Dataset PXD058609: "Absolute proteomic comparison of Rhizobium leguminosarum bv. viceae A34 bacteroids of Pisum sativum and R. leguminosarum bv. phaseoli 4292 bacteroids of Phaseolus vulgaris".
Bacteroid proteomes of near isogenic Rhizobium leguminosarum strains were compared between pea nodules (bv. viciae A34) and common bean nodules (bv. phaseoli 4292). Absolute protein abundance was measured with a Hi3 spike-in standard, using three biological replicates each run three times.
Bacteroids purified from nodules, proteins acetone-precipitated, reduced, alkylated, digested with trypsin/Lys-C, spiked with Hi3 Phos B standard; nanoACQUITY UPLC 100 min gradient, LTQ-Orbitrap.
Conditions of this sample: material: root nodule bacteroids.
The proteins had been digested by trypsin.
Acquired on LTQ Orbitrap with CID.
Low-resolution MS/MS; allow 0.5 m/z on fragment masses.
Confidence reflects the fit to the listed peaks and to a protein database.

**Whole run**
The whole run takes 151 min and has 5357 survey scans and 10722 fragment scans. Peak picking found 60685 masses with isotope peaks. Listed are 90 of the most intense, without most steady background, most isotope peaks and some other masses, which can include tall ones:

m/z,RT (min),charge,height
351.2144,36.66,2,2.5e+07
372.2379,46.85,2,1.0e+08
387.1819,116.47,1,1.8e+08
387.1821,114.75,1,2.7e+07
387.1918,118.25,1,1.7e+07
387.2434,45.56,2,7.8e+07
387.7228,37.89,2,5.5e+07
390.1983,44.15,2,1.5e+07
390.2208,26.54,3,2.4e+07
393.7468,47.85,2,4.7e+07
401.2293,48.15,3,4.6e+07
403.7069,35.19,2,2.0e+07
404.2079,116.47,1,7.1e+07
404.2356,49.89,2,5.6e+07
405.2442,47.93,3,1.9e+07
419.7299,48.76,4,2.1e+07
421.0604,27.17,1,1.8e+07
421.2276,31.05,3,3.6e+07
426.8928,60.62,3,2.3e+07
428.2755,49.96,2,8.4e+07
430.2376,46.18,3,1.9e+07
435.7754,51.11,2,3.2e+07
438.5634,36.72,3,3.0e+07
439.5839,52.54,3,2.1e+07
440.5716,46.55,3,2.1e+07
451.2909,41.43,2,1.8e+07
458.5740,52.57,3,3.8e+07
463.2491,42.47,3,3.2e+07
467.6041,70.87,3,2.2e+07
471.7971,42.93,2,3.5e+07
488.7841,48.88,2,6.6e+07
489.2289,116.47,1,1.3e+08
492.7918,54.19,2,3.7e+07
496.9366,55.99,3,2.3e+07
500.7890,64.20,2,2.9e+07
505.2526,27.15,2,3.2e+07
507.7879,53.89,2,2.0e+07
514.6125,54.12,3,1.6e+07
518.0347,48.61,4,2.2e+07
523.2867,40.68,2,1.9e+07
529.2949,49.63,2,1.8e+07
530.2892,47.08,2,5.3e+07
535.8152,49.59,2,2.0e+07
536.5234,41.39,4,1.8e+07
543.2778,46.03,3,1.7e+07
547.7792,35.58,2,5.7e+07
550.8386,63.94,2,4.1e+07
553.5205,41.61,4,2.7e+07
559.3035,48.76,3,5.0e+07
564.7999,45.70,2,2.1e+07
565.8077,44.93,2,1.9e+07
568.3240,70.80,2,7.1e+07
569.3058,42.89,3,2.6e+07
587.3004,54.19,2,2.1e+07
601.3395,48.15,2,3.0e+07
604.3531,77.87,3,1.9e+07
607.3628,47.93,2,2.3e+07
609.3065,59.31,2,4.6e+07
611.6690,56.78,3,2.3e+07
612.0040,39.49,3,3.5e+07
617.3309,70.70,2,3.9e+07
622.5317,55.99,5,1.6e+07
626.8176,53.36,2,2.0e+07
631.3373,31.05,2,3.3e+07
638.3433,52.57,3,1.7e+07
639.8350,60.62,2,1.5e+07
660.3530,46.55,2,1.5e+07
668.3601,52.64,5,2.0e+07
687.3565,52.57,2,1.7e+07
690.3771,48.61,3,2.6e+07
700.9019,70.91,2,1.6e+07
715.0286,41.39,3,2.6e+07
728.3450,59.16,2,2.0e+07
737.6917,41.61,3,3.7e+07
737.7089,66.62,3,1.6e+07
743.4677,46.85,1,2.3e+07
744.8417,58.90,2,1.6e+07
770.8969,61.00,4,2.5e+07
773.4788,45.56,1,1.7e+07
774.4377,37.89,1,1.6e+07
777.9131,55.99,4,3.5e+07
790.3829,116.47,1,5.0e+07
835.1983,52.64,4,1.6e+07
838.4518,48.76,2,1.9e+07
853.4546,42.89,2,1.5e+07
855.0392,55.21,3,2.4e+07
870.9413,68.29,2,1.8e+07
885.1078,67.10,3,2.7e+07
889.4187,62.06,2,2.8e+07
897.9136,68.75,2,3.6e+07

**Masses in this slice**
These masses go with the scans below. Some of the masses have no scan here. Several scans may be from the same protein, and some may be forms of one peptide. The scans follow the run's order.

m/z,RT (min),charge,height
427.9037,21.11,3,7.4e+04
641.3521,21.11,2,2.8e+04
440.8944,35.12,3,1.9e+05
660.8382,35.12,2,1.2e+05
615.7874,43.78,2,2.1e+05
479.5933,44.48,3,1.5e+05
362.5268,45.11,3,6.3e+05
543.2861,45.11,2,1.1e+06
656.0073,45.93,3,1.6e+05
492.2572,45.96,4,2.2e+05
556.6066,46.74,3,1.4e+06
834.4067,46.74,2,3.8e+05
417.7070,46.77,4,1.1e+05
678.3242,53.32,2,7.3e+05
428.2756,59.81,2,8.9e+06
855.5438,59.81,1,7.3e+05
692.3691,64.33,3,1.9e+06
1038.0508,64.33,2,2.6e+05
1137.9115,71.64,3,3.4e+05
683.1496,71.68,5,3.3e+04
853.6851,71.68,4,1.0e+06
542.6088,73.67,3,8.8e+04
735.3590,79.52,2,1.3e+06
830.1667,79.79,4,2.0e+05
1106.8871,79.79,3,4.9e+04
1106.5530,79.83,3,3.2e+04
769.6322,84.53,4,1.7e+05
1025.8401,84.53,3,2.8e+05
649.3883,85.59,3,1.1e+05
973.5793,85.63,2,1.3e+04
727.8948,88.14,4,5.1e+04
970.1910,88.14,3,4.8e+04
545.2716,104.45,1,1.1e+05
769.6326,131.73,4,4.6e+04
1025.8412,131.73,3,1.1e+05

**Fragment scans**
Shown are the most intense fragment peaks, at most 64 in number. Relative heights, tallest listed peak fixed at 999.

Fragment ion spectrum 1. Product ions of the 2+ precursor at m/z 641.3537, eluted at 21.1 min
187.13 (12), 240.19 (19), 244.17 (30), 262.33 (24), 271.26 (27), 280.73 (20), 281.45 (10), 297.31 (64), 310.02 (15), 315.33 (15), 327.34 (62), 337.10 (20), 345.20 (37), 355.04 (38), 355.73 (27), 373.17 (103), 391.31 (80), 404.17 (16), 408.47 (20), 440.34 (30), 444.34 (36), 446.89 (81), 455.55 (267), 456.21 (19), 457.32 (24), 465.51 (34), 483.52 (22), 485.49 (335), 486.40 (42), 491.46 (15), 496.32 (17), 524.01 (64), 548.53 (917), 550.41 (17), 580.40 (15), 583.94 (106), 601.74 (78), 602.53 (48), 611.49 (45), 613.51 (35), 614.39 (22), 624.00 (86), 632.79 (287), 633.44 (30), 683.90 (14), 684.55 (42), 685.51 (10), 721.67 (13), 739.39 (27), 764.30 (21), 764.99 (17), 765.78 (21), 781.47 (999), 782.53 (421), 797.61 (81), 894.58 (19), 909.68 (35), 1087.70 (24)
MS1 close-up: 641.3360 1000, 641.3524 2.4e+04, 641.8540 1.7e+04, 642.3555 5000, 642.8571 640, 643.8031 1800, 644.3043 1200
Sequences that fit:
* ADGEKPAKPAAAR: high
Protein: Pseudouridine synthase (BMW22_17270, A0A1L3ZC15)
Peaks accounted for: 485.49: y(5)+, 613.51: y(6)+, 684.55: y(7)+, 781.47: y(8)+, 391.31: y(8)++, 909.68: y(9)+, 455.55: y(9)++, 548.53: y(11)++, 244.17: b(3)+, 373.17: b(4)+, 797.61: b(8)+, 894.58: b(9)+, 345.20: a(4)+, 632.79: precursor-H2O++, 486.40: y(5)+ M+1, 685.51: y(7)+ M+1, 782.53: y(8)+ M+1

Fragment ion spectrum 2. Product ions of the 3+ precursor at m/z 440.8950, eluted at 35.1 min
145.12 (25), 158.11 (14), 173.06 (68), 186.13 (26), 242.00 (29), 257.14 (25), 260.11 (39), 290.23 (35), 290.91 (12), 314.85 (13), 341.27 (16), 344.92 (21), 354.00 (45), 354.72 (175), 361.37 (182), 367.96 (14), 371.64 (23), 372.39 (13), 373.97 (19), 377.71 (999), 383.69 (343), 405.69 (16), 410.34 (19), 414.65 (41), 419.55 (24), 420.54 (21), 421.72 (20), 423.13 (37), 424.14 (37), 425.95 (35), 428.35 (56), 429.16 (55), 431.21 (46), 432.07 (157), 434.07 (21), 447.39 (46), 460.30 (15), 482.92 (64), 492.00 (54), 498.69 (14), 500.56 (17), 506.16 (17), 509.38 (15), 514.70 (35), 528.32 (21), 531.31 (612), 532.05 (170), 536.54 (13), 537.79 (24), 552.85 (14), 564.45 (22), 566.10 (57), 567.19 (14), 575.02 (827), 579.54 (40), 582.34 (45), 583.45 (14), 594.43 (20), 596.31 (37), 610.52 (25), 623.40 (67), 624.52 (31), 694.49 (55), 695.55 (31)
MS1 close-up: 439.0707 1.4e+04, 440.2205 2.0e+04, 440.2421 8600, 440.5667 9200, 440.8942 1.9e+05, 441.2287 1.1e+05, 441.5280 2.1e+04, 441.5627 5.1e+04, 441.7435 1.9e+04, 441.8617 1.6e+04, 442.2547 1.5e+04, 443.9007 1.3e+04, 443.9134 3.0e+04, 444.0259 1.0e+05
Sequences that fit:
* TASPAGDAAPHGIR: high
Protein: sn-glycerol-3-phosphate-binding periplasmic protein UgpB (DLJ82_2029, A0A2Z4YF73)
Peaks accounted for: 361.37: y(7)++, 447.39: y(9)++, 482.92: y(10)++, 531.31: y(11)++, 354.72: y(11)+++, 575.02: y(12)++, 383.69: y(12)+++, 610.52: y(13)++, 173.06: b(2)+, 260.11: b(3)+, 428.35: b(5)+

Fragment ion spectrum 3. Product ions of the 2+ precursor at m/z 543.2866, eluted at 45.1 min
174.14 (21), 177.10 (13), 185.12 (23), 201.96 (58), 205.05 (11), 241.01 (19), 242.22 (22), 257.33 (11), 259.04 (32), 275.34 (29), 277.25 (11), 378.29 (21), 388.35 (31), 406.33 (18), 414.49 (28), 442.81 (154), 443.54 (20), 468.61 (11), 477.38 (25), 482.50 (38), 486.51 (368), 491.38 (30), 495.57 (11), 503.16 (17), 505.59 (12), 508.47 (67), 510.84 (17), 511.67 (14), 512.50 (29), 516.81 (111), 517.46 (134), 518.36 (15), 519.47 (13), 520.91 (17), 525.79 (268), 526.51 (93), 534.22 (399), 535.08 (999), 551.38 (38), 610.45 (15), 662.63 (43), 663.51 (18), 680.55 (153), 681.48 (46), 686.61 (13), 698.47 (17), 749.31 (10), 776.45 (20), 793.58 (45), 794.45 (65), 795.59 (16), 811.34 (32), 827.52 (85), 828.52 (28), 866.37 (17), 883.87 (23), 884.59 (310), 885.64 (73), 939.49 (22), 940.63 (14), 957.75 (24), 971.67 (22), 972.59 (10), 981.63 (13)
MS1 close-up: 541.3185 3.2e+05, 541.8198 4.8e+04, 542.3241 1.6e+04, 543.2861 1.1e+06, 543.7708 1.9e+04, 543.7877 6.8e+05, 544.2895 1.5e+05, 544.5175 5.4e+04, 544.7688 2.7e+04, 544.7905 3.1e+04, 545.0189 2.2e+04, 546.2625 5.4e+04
Sequences that fit:
* NSGFEYLKK: high
Protein: sn-glycerol-3-phosphate-binding periplasmic protein UgpB (DLJ82_2029, A0A2Z4YF73)
Peaks accounted for: 275.34: y(2)+, 388.35: y(3)+, 551.38: y(4)+, 680.55: y(5)+, 827.52: y(6)+, 414.49: y(6)++, 884.59: y(7)+, 442.81: y(7)++, 971.67: y(8)+, 486.51: y(8)++, 201.96: b(2)+, 259.04: b(3)+, 811.34: b(7)+, 939.49: b(8)+, 185.12: b(2)-NH3+, 242.22: b(3)-NH3+, 517.46: b(5)-H2O+, 794.45: b(7)-NH3+, 174.14: a(2)+, 378.29: a(4)+, 534.22: precursor-H2O++, 518.36: b(5)-H2O+ M+1, 681.48: y(5)+ M+1, 795.59: b(7)-NH3+ M+1, 828.52: y(6)+ M+1, 885.64: y(7)+ M+1, 940.63: b(8)+ M+1, 972.59: y(8)+ M+1

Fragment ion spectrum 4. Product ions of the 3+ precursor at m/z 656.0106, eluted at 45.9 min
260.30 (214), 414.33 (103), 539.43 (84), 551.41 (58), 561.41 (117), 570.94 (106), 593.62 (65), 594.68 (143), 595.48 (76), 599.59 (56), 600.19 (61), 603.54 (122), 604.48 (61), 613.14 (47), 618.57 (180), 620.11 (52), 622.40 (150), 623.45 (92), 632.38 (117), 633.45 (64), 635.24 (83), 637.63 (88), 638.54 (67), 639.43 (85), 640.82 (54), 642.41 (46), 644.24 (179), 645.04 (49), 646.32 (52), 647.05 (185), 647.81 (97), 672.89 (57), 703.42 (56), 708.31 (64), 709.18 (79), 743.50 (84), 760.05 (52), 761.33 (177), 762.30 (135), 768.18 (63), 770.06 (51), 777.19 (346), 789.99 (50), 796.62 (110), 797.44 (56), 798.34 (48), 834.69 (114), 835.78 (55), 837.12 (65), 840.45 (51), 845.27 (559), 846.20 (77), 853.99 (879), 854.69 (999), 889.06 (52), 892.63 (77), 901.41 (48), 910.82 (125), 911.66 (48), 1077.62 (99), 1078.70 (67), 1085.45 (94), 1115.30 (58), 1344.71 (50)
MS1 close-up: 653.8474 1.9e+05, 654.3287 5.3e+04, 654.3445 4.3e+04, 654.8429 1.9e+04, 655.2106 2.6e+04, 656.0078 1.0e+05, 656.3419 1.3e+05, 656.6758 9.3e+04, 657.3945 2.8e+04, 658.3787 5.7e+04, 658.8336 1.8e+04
Sequences that fit:
* IGKDHAPATWKEAGEDLK: high
Protein: sn-glycerol-3-phosphate-binding periplasmic protein UgpB (DLJ82_2029, A0A2Z4YF73)
Peaks accounted for: 260.30: y(2)+, 561.41: y(5)+, 632.38: y(6)+, 761.33: y(7)+, 1344.71: y(12)+, 672.89: y(12)++, 777.19: y(14)++, 834.69: y(15)++, 618.57: y(17)+++, 414.33: b(4)+, 551.41: b(5)+, 622.40: b(6)+, 1077.62: b(10)+, 539.43: b(10)++, 603.54: b(11)++, 703.42: b(13)++, 796.62: b(15)++, 853.99: b(16)++, 910.82: b(17)++, 743.50: y(7)-H2O+, 594.68: b(11)-H2O++, 845.27: b(16)-H2O++, 633.45: y(6)+ M+1, 1078.70: b(10)+ M+1

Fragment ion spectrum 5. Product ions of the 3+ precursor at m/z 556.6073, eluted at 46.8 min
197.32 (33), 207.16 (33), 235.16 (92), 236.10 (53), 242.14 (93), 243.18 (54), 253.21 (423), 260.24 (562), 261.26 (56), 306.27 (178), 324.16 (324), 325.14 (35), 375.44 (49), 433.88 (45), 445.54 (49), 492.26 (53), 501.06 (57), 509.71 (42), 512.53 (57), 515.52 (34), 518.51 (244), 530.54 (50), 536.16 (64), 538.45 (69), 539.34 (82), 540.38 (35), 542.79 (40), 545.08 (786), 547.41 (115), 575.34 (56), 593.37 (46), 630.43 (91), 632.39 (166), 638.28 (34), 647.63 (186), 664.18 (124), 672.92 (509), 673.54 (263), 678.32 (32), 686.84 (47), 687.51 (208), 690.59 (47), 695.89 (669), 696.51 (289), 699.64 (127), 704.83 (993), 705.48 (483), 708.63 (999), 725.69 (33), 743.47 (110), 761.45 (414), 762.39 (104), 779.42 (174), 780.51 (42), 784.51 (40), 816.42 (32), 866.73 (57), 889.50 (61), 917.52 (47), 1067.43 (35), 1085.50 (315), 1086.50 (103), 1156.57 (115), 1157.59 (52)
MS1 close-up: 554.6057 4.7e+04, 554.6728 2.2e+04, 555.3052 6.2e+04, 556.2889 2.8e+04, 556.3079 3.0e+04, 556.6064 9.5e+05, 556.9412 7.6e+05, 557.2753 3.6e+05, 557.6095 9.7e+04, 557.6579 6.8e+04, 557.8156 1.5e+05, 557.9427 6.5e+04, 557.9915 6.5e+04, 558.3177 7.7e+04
Compared with scan 4, the neutral mass is about 298.21 Da lighter. Shared peaks include scan 4's y(2)+, y(6)+ and y(12)++. Shifted by that mass, divided by the ion's charge: scan 4's b(5)+ to 253.21 (b(2)+ here), b(6)+ to 324.16 (b(3)+ here), b(10)+ to 779.42 (b(7)+ here), b(15)++ to 647.63 (b(12)++ here), b(16)++ to 704.83 (b(13)++ here).
Sequences that fit:
* DHAPATWKEAGEDLK: high
Protein: sn-glycerol-3-phosphate-binding periplasmic protein UgpB (DLJ82_2029, A0A2Z4YF73)
Peaks accounted for: 260.24: y(2)+, 632.39: y(6)+, 538.45: y(9)++, 672.92: y(12)++, 708.63: y(13)++, 253.21: b(2)+, 324.16: b(3)+, 492.26: b(5)+, 593.37: b(6)+, 779.42: b(7)+, 647.63: b(12)++, 704.83: b(13)++, 699.64: y(13)-H2O++, 235.16: b(2)-H2O+, 306.27: b(3)-H2O+, 575.34: b(6)-H2O+, 695.89: b(13)-H2O++, 518.51: y(14)+++ or b(9)++, 761.45: y(7)+ or b(14)++, 780.51: b(7)+ M+1

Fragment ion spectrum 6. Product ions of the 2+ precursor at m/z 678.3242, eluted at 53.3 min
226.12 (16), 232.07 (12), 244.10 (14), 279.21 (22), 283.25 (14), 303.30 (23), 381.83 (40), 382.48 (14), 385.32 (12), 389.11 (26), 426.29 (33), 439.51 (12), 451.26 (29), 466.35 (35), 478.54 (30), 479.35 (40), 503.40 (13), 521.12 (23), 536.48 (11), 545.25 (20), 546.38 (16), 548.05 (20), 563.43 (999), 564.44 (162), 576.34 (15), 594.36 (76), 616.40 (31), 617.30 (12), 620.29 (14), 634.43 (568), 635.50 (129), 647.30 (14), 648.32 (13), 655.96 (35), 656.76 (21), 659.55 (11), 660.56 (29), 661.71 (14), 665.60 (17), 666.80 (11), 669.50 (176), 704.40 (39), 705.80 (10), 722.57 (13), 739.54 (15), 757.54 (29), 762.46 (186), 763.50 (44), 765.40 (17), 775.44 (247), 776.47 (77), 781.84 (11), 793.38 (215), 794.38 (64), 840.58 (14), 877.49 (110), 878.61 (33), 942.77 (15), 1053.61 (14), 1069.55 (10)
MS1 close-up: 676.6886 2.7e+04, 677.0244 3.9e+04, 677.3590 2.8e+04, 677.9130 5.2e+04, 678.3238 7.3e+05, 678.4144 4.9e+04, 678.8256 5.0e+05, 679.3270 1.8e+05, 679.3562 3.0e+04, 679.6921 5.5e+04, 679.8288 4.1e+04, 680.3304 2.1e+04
Sequences that fit:
* [-17.0265]-QGFYDKAPYAGR: high
Protein: sn-glycerol-3-phosphate-binding periplasmic protein UgpB (DLJ82_2029, A0A2Z4YF73)
Peaks accounted for: 303.30: y(3)+, 466.35: y(4)+, 563.43: y(5)+, 634.43: y(6)+, 762.46: y(7)+, 381.83: y(7)++, 877.49: y(8)+, 521.12: y(9)++, 479.35: b(4)+, 594.36: b(5)+, 793.38: b(7)+, 545.25: y(5)-H2O+, 616.40: y(6)-H2O+, 704.40: b(6)-H2O+, 775.44: b(7)-H2O+, 451.26: a(4)+, 669.50: precursor-H2O++, 564.44: y(5)+ M+1, 617.30: y(6)-H2O+ M+1, 635.50: y(6)+ M+1, 763.50: y(7)+ M+1, 794.38: b(7)+ M+1, 878.61: y(8)+ M+1

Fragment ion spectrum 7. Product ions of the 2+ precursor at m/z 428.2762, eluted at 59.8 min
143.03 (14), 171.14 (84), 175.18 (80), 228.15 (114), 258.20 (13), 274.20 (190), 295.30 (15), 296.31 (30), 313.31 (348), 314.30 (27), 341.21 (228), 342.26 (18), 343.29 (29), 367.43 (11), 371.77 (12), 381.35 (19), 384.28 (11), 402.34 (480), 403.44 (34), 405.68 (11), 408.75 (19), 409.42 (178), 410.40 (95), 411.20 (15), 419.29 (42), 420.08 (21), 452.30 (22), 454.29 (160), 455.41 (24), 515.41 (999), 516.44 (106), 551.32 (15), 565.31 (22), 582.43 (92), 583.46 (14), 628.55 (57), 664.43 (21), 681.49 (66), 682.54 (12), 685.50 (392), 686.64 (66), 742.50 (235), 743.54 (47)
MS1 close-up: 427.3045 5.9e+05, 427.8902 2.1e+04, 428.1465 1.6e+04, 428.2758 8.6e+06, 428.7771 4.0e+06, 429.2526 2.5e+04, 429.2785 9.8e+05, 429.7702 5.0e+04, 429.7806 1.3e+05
Sequences that fit:
* LGGLLQVR: high
Protein: sn-glycerol-3-phosphate-binding periplasmic protein UgpB (DLJ82_2029, A0A2Z4YF73)
Peaks accounted for: 175.18: y(1)+, 274.20: y(2)+, 402.34: y(3)+, 515.41: y(4)+, 628.55: y(5)+, 685.50: y(6)+, 343.29: y(6)++, 742.50: y(7)+, 171.14: b(2)+, 228.15: b(3)+, 341.21: b(4)+, 454.29: b(5)+, 582.43: b(6)+, 681.49: b(7)+, 565.31: b(6)-NH3+, 664.43: b(7)-NH3+, 313.31: a(4)+, 419.29: precursor-H2O++, 403.44: y(3)+ M+1, 455.41: b(5)+ M+1, 516.44: y(4)+ M+1, 583.46: b(6)+ M+1, 682.54: b(7)+ M+1, 686.64: y(6)+ M+1, 743.54: y(7)+ M+1

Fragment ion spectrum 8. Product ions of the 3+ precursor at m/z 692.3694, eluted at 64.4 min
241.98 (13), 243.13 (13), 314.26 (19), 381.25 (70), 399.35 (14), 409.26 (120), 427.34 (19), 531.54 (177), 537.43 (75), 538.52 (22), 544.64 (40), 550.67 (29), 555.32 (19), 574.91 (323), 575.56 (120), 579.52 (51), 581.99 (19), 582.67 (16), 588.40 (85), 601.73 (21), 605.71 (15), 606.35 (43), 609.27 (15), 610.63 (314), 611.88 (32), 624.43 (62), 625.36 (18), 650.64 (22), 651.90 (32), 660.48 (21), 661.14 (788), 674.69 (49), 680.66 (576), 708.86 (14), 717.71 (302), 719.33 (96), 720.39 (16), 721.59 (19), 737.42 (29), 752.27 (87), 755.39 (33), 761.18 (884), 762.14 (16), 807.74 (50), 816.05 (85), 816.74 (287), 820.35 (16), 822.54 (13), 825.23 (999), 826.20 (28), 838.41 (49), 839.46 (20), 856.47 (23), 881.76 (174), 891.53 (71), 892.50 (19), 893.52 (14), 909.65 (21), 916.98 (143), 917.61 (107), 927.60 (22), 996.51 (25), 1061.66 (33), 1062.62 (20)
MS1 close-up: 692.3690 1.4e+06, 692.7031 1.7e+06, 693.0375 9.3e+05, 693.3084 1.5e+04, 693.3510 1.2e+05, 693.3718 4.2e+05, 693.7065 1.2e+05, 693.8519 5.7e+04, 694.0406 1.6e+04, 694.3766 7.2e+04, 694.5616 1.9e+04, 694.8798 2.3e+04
Against scan 2, the neutral mass is about 754.42 Da heavier. The peaks in common include that scan's y(11)++, y(12)++ and y(13)++. Moved by the same mass: scan 2's b(2)+ to 927.60 (b(9)+ here).
Sequences that fit:
* ELAIQSLTASPAGDAAPHGIR: high
Protein: sn-glycerol-3-phosphate-binding periplasmic protein UgpB (DLJ82_2029, A0A2Z4YF73)
Peaks accounted for: 579.52: y(5)+, 1061.66: y(11)+, 531.54: y(11)++, 574.91: y(12)++, 610.63: y(13)++, 661.14: y(14)++, 717.71: y(15)++, 761.18: y(16)++, 825.23: y(17)++, 881.76: y(18)++, 588.40: y(18)+++, 916.98: y(19)++, 755.39: b(7)+, 856.47: b(8)+, 927.60: b(9)+, 651.90: y(14)-H2O++, 816.05: y(17)-H2O++, 816.74: y(17)-NH3++, 409.26: b(4)-H2O+, 537.43: b(5)-H2O+, 624.43: b(6)-H2O+, 737.42: b(7)-H2O+, 838.41: b(8)-H2O+, 909.65: b(9)-H2O+, 996.51: b(10)-H2O+, 752.27: y(16)-H2O++ or y(16)-NH3++, 538.52: b(5)-H2O+ M+1, 625.36: b(6)-H2O+ M+1, 839.46: b(8)-H2O+ M+1, 1062.62: y(11)+ M+1

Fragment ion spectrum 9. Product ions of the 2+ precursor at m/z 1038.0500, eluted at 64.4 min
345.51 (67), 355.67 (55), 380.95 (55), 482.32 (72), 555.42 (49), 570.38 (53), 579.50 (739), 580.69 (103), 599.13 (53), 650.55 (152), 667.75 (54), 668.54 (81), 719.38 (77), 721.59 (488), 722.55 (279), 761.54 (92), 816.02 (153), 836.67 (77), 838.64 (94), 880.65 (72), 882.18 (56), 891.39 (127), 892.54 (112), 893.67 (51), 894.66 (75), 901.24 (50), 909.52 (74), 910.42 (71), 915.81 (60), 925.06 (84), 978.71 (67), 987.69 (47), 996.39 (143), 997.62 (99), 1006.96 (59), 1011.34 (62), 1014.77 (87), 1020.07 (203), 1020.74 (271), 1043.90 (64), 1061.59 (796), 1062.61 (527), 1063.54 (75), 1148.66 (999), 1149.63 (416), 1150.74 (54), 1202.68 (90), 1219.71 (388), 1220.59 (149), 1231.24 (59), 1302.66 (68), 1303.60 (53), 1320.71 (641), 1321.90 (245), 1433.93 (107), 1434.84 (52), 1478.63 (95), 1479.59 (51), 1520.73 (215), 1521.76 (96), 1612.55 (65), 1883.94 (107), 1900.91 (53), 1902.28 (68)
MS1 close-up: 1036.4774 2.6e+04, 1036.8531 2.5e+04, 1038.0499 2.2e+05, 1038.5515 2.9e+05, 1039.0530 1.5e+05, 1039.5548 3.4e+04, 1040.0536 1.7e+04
Sequences that fit:
* ELAIQSLTASPAGDAAPHGIR: high
Protein: sn-glycerol-3-phosphate-binding periplasmic protein UgpB (DLJ82_2029, A0A2Z4YF73)
Peaks accounted for: 345.51: y(3)+, 482.32: y(4)+, 579.50: y(5)+, 650.55: y(6)+, 721.59: y(7)+, 836.67: y(8)+, 1061.59: y(11)+, 1148.66: y(12)+, 1219.71: y(13)+, 1320.71: y(14)+, 1433.93: y(15)+, 1520.73: y(16)+, 555.42: b(5)+, 1014.77: b(10)+, 894.66: b(19)++, 1900.91: b(20)+, 1202.68: y(13)-NH3+, 1302.66: y(14)-H2O+, 816.02: y(17)-H2O++, 838.64: b(8)-H2O+, 909.52: b(9)-H2O+, 1883.94: b(20)-NH3+, 580.69: y(5)+ M+1, 722.55: y(7)+ M+1, 1062.61: y(11)+ M+1, 1149.63: y(12)+ M+1, 1220.59: y(13)+ M+1, 1303.60: y(14)-H2O+ M+1, 1321.90: y(14)+ M+1, 1434.84: y(15)+ M+1, 1521.76: y(16)+ M+1

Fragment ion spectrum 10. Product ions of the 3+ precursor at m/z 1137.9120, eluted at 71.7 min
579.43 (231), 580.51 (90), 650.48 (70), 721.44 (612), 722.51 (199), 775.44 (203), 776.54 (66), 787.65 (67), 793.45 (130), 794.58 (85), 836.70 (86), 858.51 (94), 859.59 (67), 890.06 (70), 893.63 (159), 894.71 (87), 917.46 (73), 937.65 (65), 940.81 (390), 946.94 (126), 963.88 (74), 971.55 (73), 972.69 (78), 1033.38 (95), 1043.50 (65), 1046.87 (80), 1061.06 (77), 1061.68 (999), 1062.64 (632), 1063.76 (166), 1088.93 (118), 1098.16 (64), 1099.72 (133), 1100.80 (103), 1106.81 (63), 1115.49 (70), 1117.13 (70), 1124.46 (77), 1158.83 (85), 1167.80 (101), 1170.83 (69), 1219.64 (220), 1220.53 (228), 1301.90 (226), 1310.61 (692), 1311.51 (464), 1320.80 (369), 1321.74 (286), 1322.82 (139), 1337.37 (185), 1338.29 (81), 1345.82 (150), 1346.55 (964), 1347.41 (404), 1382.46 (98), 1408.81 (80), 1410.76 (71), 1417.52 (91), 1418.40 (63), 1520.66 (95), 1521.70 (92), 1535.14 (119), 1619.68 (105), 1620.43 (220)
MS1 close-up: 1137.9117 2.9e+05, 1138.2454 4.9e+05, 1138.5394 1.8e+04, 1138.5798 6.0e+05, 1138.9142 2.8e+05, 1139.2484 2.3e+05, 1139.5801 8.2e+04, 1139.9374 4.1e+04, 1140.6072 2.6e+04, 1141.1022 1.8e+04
Compared with scan 8, the neutral mass is about 1336.63 Da heavier. The peaks in common include scan 8's y(5)+, y(11)+ and y(19)++.
Sequences that fit:
* [-17.0265]-QGFYDKAPYAGRELAIQSLTASPAGDAAPHGIR: high
Protein: sn-glycerol-3-phosphate-binding periplasmic protein UgpB (DLJ82_2029, A0A2Z4YF73)
Peaks accounted for: 579.43: y(5)+, 650.48: y(6)+, 721.44: y(7)+, 836.70: y(8)+, 893.63: y(9)+, 1061.68: y(11)+, 1219.64: y(13)+, 1320.80: y(14)+, 917.46: y(19)++, 1310.61: y(26)++, 1345.82: y(27)++, 793.45: b(7)+, 1124.46: b(10)+, 946.94: b(17)++, 1046.87: b(19)++, 1346.55: b(26)++, 1417.52: b(28)++, 1619.68: b(32)++, 1043.50: y(11)-H2O+, 775.44: b(7)-H2O+, 937.65: b(17)-H2O++, 580.51: y(5)+ M+1, 776.54: b(7)-H2O+ M+1, 794.58: b(7)+ M+1, 894.71: y(9)+ M+1, 1062.64: y(11)+ M+1, 1321.74: y(14)+ M+1

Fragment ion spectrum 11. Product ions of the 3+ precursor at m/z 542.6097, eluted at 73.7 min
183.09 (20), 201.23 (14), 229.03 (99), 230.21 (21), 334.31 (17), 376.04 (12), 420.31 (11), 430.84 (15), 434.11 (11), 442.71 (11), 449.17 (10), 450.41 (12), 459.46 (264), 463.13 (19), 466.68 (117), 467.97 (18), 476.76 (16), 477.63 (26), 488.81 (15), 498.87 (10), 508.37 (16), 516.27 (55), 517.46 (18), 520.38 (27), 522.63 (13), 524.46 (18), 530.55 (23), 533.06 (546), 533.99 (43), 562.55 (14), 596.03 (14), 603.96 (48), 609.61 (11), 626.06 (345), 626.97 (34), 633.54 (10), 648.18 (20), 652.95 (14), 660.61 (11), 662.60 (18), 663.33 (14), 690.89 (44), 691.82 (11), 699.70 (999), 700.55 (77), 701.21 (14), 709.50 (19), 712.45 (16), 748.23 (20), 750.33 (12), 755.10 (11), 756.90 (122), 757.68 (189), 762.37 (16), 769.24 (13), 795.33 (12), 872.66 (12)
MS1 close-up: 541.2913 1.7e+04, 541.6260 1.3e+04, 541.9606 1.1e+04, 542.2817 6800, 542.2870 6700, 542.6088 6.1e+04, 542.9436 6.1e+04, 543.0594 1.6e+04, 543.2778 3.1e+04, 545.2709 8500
Sequences that fit:
* IDFWFGNSGDIAKR: fairly high
Protein: sn-glycerol-3-phosphate-binding periplasmic protein UgpB (DLJ82_2029, A0A2Z4YF73)
Peaks accounted for: 459.46: y(9)++, 533.06: y(10)++, 626.06: y(11)++, 699.70: y(12)++, 466.68: y(12)+++, 756.90: y(13)++, 229.03: b(2)+

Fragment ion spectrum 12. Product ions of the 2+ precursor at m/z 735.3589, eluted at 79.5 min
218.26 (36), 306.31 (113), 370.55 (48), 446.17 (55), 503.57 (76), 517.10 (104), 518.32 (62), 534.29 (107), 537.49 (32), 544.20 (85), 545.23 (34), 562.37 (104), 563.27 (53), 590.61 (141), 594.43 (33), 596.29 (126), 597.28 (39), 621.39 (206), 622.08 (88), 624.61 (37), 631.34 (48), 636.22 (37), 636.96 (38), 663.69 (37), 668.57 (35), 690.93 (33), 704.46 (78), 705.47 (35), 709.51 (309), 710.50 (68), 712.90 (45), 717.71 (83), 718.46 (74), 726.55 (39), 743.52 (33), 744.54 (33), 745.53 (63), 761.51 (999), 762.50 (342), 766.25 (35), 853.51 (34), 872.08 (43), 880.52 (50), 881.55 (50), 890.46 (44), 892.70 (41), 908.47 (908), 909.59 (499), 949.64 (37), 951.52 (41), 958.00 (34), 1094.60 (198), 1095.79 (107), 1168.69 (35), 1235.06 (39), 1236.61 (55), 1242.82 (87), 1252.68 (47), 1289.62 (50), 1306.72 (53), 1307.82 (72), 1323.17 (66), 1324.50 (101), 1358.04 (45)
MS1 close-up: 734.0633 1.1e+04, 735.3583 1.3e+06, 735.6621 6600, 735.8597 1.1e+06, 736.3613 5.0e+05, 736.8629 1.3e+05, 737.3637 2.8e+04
Sequences that fit:
* IDFWFGNSGDIAK: high
Protein: sn-glycerol-3-phosphate-binding periplasmic protein UgpB (DLJ82_2029, A0A2Z4YF73)
Peaks accounted for: 218.26: y(2)+, 503.57: y(5)+, 590.61: y(6)+, 704.46: y(7)+, 761.51: y(8)+, 908.47: y(9)+, 1094.60: y(10)+, 621.39: y(11)++, 562.37: b(4)+, 709.51: b(5)+, 880.52: b(7)+, 1252.68: b(11)+, 743.52: y(8)-H2O+, 890.46: y(9)-H2O+, 544.20: b(4)-H2O+, 949.64: b(8)-H2O+, 1306.72: b(12)-NH3+, 534.29: a(4)+, 726.55: precursor-H2O++, 545.23: b(4)-H2O+ M+1, 705.47: y(7)+ M+1, 710.50: b(5)+ M+1, 762.50: y(8)+ M+1, 909.59: y(9)+ M+1, 1095.79: y(10)+ M+1

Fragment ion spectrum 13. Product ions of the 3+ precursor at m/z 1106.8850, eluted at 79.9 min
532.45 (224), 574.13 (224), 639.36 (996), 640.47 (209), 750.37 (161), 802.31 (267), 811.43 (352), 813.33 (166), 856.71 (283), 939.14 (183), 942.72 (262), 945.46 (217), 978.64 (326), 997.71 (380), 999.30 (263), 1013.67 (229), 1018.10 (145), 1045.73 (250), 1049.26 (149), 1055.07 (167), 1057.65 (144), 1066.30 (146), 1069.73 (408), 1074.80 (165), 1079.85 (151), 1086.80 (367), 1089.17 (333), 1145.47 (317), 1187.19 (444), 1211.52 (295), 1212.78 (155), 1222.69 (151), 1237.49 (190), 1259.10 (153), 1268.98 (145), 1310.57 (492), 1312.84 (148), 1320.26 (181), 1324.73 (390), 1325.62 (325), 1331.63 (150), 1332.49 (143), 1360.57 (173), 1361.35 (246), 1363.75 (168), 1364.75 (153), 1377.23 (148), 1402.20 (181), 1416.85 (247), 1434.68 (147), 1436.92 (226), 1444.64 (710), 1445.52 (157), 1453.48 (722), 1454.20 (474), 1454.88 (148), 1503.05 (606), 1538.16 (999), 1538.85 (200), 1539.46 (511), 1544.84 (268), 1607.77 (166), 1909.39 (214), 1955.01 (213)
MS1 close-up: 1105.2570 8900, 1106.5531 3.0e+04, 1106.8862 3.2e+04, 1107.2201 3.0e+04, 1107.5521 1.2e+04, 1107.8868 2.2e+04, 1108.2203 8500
Sequences that fit:
* NKAVGQTFVEAFAAGDC[+57.0215]QVILTSVGDHGNVGR as its M+1 isotope: fairly high
* NKAVGQTFVEAFAAGDC[+57.0215]Q[+0.9840]VILTSVGDHGNVGR: very low
Deamidation and a 13C precursor both add about 1 Da.
Protein: sn-glycerol-3-phosphate-binding periplasmic protein UgpB (DLJ82_2029, A0A2Z4YF73)
Peaks accounted for (first sequence): 639.36: y(6)+, 811.43: y(8)+, 1211.52: y(12)+, 1324.73: y(13)+, 856.71: y(16)++, 942.72: y(18)++, 1955.01: y(19)+, 1013.67: y(20)++, 1086.80: y(21)++, 1187.19: y(23)++, 1310.57: y(25)++, 1360.57: y(26)++, 1453.48: y(28)++, 1503.05: y(29)++, 1538.16: y(30)++, 945.46: b(9)+, 1074.80: b(10)+, 1145.47: b(11)+, 1363.75: b(13)+, 1434.68: b(14)+, 1057.65: b(10)-NH3+, 1416.85: b(14)-H2O+, 939.14: b(18)-H2O++, 997.71: b(19)++ or y(10)+, 640.47: y(6)+ M+1, 1325.62: y(13)+ M+1, 1364.75: b(13)+ M+1

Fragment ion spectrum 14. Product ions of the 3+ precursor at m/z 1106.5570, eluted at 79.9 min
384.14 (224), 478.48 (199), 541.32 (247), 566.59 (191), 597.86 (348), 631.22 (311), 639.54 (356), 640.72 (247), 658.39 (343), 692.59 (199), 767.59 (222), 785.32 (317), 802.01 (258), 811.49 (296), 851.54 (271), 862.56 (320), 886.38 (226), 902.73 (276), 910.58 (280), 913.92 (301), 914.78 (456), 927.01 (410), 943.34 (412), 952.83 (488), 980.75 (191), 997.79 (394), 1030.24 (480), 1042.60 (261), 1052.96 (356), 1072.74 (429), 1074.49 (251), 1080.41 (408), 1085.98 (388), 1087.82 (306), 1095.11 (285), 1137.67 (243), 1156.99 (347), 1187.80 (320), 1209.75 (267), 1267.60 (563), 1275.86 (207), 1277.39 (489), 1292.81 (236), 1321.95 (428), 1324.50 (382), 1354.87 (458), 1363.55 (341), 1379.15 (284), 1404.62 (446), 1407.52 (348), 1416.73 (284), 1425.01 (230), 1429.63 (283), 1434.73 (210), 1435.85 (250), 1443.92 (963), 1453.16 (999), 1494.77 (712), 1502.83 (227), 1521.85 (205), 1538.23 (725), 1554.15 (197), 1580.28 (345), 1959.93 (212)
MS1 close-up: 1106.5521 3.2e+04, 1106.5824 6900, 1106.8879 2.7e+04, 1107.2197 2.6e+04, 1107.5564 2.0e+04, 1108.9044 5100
Sequences that fit:
* NKAVGQTFVEAFAAGDC[+57.0215]QVILTSVGDHGNVGR: fairly high
Protein: sn-glycerol-3-phosphate-binding periplasmic protein UgpB (DLJ82_2029, A0A2Z4YF73)
Peaks accounted for: 639.54: y(6)+, 811.49: y(8)+, 910.58: y(9)+, 1324.50: y(13)+, 913.92: y(17)++, 1425.01: y(27)++, 1453.16: y(28)++, 1502.83: y(29)++, 1538.23: y(30)++, 1074.49: b(10)+, 1292.81: b(12)+, 1363.55: b(13)+, 1434.73: b(14)+, 997.79: b(19)++, 1416.73: b(14)-H2O+

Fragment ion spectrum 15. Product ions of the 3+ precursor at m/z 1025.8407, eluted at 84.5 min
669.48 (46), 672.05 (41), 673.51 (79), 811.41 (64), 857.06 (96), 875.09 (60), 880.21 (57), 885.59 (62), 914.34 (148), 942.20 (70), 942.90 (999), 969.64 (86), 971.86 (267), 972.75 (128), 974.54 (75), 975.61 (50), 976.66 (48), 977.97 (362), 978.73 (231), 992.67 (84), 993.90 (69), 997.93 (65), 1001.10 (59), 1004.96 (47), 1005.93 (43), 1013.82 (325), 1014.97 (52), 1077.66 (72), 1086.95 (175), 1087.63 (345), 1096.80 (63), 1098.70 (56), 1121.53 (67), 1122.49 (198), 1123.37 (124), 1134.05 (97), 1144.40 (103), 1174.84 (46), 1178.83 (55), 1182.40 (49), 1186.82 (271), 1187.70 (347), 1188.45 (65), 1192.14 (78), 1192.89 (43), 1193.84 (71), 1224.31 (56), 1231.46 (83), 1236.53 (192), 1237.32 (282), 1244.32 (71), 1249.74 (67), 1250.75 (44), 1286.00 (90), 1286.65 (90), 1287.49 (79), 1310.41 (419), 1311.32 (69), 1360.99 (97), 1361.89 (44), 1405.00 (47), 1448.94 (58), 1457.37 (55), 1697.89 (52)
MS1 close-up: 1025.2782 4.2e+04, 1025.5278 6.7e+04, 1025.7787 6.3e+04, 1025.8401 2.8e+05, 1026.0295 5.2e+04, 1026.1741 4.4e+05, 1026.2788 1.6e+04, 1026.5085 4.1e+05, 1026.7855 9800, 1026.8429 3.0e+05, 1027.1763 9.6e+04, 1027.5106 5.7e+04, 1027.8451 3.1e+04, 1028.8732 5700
Against scan 14, this peptide measures about 242.15 Da lighter. Recurring here: that scan's y(8)+ and y(17)++. Moved by the same mass: scan 14's b(13)+ to 1121.53 (b(11)+ here).
Sequences that fit:
* AVGQTFVEAFAAGDC[+57.0215]QVILTSVGDHGNVGR: fairly high
Protein: sn-glycerol-3-phosphate-binding periplasmic protein UgpB (DLJ82_2029, A0A2Z4YF73)
Peaks accounted for: 811.41: y(8)+, 1098.70: y(11)+, 914.34: y(17)++, 942.90: y(18)++, 977.97: y(19)++, 1013.82: y(20)++, 1086.95: y(21)++, 1122.49: y(22)++, 1186.82: y(23)++, 1236.53: y(24)++, 1310.41: y(25)++, 1360.99: y(26)++, 1121.53: b(11)+, 1249.74: b(13)+, 1250.75: b(13)+ M+1

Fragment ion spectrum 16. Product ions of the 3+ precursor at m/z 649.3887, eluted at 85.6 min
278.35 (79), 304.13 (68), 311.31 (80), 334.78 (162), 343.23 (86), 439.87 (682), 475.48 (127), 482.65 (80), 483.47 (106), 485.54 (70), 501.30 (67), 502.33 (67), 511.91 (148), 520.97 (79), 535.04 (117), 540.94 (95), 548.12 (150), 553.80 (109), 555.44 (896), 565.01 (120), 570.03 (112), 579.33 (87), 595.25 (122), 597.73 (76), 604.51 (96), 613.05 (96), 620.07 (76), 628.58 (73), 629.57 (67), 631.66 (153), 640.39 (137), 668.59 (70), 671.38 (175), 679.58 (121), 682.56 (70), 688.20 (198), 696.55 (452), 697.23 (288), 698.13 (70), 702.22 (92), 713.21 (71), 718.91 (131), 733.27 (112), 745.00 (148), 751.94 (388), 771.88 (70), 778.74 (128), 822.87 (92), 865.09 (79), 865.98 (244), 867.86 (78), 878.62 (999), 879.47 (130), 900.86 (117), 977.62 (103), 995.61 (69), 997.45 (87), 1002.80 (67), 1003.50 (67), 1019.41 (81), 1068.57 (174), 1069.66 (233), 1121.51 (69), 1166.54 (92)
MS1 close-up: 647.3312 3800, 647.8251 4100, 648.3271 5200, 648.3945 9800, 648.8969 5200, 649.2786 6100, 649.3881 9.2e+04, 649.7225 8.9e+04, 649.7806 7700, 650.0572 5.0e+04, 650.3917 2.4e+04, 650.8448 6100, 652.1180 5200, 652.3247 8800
Sequences that fit:
* AKGVTSILNLAPLIPDAPR: fairly high
Protein: Ribokinase (A4A59_000295, A0ACD5F553)
Peaks accounted for: 343.23: y(3)+, 555.44: y(5)+, 278.35: y(5)++, 668.59: y(6)+, 334.78: y(6)++, 878.62: y(8)+, 439.87: y(8)++, 475.48: y(9)++, 702.22: y(13)++, 1068.57: b(11)+, 535.04: b(11)++, 696.55: b(14)++, 745.00: b(15)++, 865.09: y(17)-H2O++, 640.39: b(7)-NH3+ or b(13)++, 879.47: y(8)+ M+1

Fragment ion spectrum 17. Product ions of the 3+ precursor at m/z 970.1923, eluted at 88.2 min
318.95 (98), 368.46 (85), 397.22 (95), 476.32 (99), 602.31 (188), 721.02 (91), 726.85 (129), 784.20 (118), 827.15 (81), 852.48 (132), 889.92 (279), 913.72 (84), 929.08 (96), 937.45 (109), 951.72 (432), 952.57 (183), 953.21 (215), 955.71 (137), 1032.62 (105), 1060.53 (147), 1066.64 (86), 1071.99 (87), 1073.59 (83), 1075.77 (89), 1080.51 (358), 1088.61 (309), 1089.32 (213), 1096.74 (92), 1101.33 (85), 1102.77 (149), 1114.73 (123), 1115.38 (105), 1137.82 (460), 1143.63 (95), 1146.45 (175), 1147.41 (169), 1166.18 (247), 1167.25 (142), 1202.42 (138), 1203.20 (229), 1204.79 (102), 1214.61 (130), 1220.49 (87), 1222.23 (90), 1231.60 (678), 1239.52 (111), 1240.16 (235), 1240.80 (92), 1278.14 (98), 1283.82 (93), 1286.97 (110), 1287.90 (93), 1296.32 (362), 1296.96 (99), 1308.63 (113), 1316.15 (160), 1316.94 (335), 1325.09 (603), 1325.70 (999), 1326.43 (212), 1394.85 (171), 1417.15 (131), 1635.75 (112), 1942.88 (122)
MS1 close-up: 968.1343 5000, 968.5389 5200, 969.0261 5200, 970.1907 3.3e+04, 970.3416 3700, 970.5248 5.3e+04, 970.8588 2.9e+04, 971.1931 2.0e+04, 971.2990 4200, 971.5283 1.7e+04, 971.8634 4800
Sequences that fit:
* NGFEGLDGELVFNKNPLLVSYVKDLK: high
Protein: sn-glycerol-3-phosphate-binding periplasmic protein UgpB (DLJ82_2029, A0A2Z4YF73)
Peaks accounted for: 602.31: y(5)+, 852.48: y(7)+, 951.72: y(8)+, 476.32: y(8)++, 889.92: y(15)++, 1060.53: y(18)++, 1088.61: y(19)++, 1146.45: y(20)++, 1231.60: y(22)++, 318.95: b(3)+, 1032.62: b(10)+, 1325.09: b(24)++, 1222.23: y(22)-H2O++, 1316.15: b(24)-H2O++, 952.57: y(8)+ M+1

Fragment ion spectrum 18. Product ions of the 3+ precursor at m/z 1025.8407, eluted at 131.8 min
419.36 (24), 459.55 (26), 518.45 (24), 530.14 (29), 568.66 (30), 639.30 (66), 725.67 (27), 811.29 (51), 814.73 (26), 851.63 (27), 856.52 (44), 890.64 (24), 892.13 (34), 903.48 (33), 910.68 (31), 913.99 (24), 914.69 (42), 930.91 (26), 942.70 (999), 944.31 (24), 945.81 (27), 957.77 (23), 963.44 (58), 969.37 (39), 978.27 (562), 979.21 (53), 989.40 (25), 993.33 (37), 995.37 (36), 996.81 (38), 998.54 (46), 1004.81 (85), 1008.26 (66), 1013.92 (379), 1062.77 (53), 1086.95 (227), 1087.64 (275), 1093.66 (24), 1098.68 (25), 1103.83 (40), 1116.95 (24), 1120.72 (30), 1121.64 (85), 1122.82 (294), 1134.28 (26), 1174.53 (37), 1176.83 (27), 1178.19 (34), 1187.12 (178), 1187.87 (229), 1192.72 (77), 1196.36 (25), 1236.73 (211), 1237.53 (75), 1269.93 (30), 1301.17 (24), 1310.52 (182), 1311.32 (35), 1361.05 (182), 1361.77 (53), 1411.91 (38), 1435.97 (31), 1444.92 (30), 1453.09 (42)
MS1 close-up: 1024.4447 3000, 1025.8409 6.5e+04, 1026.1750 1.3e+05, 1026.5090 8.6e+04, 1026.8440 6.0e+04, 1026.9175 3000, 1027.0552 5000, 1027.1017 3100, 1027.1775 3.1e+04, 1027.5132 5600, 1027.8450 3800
Same precursor as scan 15, but 47 min later. Recurring here: that scan's y(19)++, y(20)++, y(21)++, y(22)++, y(23)++, y(24)++, y(25)++ and y(26)++.
Sequences that fit:
* AVGQTFVEAFAAGDC[+57.0215]QVILTSVGDHGNVGR: high
Protein: sn-glycerol-3-phosphate-binding periplasmic protein UgpB (DLJ82_2029, A0A2Z4YF73)
Peaks accounted for: 639.30: y(6)+, 811.29: y(8)+, 1098.68: y(11)+, 856.52: y(16)++, 913.99: y(17)++, 942.70: y(18)++, 978.27: y(19)++, 1013.92: y(20)++, 1086.95: y(21)++, 1122.82: y(22)++, 1187.12: y(23)++, 1236.73: y(24)++, 1310.52: y(25)++, 1361.05: y(26)++, 903.48: b(9)+, 1121.64: b(11)+, 1192.72: b(12)+, 1004.81: y(20)-H2O++ or y(20)-NH3++

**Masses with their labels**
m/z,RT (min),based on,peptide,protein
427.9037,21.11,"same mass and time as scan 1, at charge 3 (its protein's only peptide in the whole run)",ADGEKPAKPAAAR,Pseudouridine synthase (A0A1L3ZC15) (rests on one peptide)
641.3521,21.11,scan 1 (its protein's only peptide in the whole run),ADGEKPAKPAAAR,Pseudouridine synthase (A0A1L3ZC15) (rests on one peptide)
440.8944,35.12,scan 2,TASPAGDAAPHGIR,sn-glycerol-3-phosphate-binding periplasmic protein UgpB (A0A2Z4YF73)
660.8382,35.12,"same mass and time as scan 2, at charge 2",TASPAGDAAPHGIR,sn-glycerol-3-phosphate-binding periplasmic protein UgpB (A0A2Z4YF73)
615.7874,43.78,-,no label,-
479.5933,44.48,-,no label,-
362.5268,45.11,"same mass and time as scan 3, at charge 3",NSGFEYLKK,sn-glycerol-3-phosphate-binding periplasmic protein UgpB (A0A2Z4YF73)
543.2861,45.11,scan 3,NSGFEYLKK,sn-glycerol-3-phosphate-binding periplasmic protein UgpB (A0A2Z4YF73)
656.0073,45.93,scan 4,IGKDHAPATWKEAGEDLK,sn-glycerol-3-phosphate-binding periplasmic protein UgpB (A0A2Z4YF73)
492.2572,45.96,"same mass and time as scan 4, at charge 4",IGKDHAPATWKEAGEDLK,sn-glycerol-3-phosphate-binding periplasmic protein UgpB (A0A2Z4YF73)
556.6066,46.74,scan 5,DHAPATWKEAGEDLK,sn-glycerol-3-phosphate-binding periplasmic protein UgpB (A0A2Z4YF73)
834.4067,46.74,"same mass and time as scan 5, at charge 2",DHAPATWKEAGEDLK,sn-glycerol-3-phosphate-binding periplasmic protein UgpB (A0A2Z4YF73)
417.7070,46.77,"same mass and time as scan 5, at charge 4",DHAPATWKEAGEDLK,sn-glycerol-3-phosphate-binding periplasmic protein UgpB (A0A2Z4YF73)
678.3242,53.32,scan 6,[-17.0265]-QGFYDKAPYAGR,sn-glycerol-3-phosphate-binding periplasmic protein UgpB (A0A2Z4YF73)
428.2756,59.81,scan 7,LGGLLQVR,sn-glycerol-3-phosphate-binding periplasmic protein UgpB (A0A2Z4YF73)
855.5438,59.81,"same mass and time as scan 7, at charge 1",LGGLLQVR,sn-glycerol-3-phosphate-binding periplasmic protein UgpB (A0A2Z4YF73)
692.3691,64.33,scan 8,ELAIQSLTASPAGDAAPHGIR,sn-glycerol-3-phosphate-binding periplasmic protein UgpB (A0A2Z4YF73)
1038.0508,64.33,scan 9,ELAIQSLTASPAGDAAPHGIR,sn-glycerol-3-phosphate-binding periplasmic protein UgpB (A0A2Z4YF73)
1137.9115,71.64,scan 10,[-17.0265]-QGFYDKAPYAGRELAIQSLTASPAGDAAPHGIR,sn-glycerol-3-phosphate-binding periplasmic protein UgpB (A0A2Z4YF73)
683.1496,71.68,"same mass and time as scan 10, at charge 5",[-17.0265]-QGFYDKAPYAGRELAIQSLTASPAGDAAPHGIR,sn-glycerol-3-phosphate-binding periplasmic protein UgpB (A0A2Z4YF73)
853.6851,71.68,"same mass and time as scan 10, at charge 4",[-17.0265]-QGFYDKAPYAGRELAIQSLTASPAGDAAPHGIR,sn-glycerol-3-phosphate-binding periplasmic protein UgpB (A0A2Z4YF73)
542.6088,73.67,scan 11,IDFWFGNSGDIAKR,sn-glycerol-3-phosphate-binding periplasmic protein UgpB (A0A2Z4YF73)
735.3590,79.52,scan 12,IDFWFGNSGDIAK,sn-glycerol-3-phosphate-binding periplasmic protein UgpB (A0A2Z4YF73)
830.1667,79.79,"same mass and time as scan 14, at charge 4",NKAVGQTFVEAFAAGDC[+57.0215]QVILTSVGDHGNVGR,sn-glycerol-3-phosphate-binding periplasmic protein UgpB (A0A2Z4YF73)
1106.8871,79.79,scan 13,NKAVGQTFVEAFAAGDC[+57.0215]QVILTSVGDHGNVGR as its M+1 isotope,sn-glycerol-3-phosphate-binding periplasmic protein UgpB (A0A2Z4YF73)
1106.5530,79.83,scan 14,NKAVGQTFVEAFAAGDC[+57.0215]QVILTSVGDHGNVGR,sn-glycerol-3-phosphate-binding periplasmic protein UgpB (A0A2Z4YF73)
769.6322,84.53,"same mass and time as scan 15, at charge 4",AVGQTFVEAFAAGDC[+57.0215]QVILTSVGDHGNVGR,sn-glycerol-3-phosphate-binding periplasmic protein UgpB (A0A2Z4YF73)
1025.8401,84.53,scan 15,AVGQTFVEAFAAGDC[+57.0215]QVILTSVGDHGNVGR,sn-glycerol-3-phosphate-binding periplasmic protein UgpB (A0A2Z4YF73)
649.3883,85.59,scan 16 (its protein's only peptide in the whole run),AKGVTSILNLAPLIPDAPR,Ribokinase (A0ACD5F553) (rests on one peptide)
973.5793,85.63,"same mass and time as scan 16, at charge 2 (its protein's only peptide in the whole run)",AKGVTSILNLAPLIPDAPR,Ribokinase (A0ACD5F553) (rests on one peptide)
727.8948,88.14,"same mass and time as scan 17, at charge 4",NGFEGLDGELVFNKNPLLVSYVKDLK,sn-glycerol-3-phosphate-binding periplasmic protein UgpB (A0A2Z4YF73)
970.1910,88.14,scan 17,NGFEGLDGELVFNKNPLLVSYVKDLK,sn-glycerol-3-phosphate-binding periplasmic protein UgpB (A0A2Z4YF73)
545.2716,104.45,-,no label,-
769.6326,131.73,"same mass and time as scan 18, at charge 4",AVGQTFVEAFAAGDC[+57.0215]QVILTSVGDHGNVGR,sn-glycerol-3-phosphate-binding periplasmic protein UgpB (A0A2Z4YF73)
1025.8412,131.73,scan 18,AVGQTFVEAFAAGDC[+57.0215]QVILTSVGDHGNVGR,sn-glycerol-3-phosphate-binding periplasmic protein UgpB (A0A2Z4YF73)

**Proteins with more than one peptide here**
- Scans 2, 3, 4, 5, 6, 7, 8, 9, 10, 11, 12, 13, 14, 15, 17 and 18: 13 peptides of sn-glycerol-3-phosphate-binding periplasmic protein UgpB (DLJ82_2029, A0A2Z4YF73). These scans cover residues 30-43, 160-177, 217-242, 254-285 and 357-406 of its 451 residues.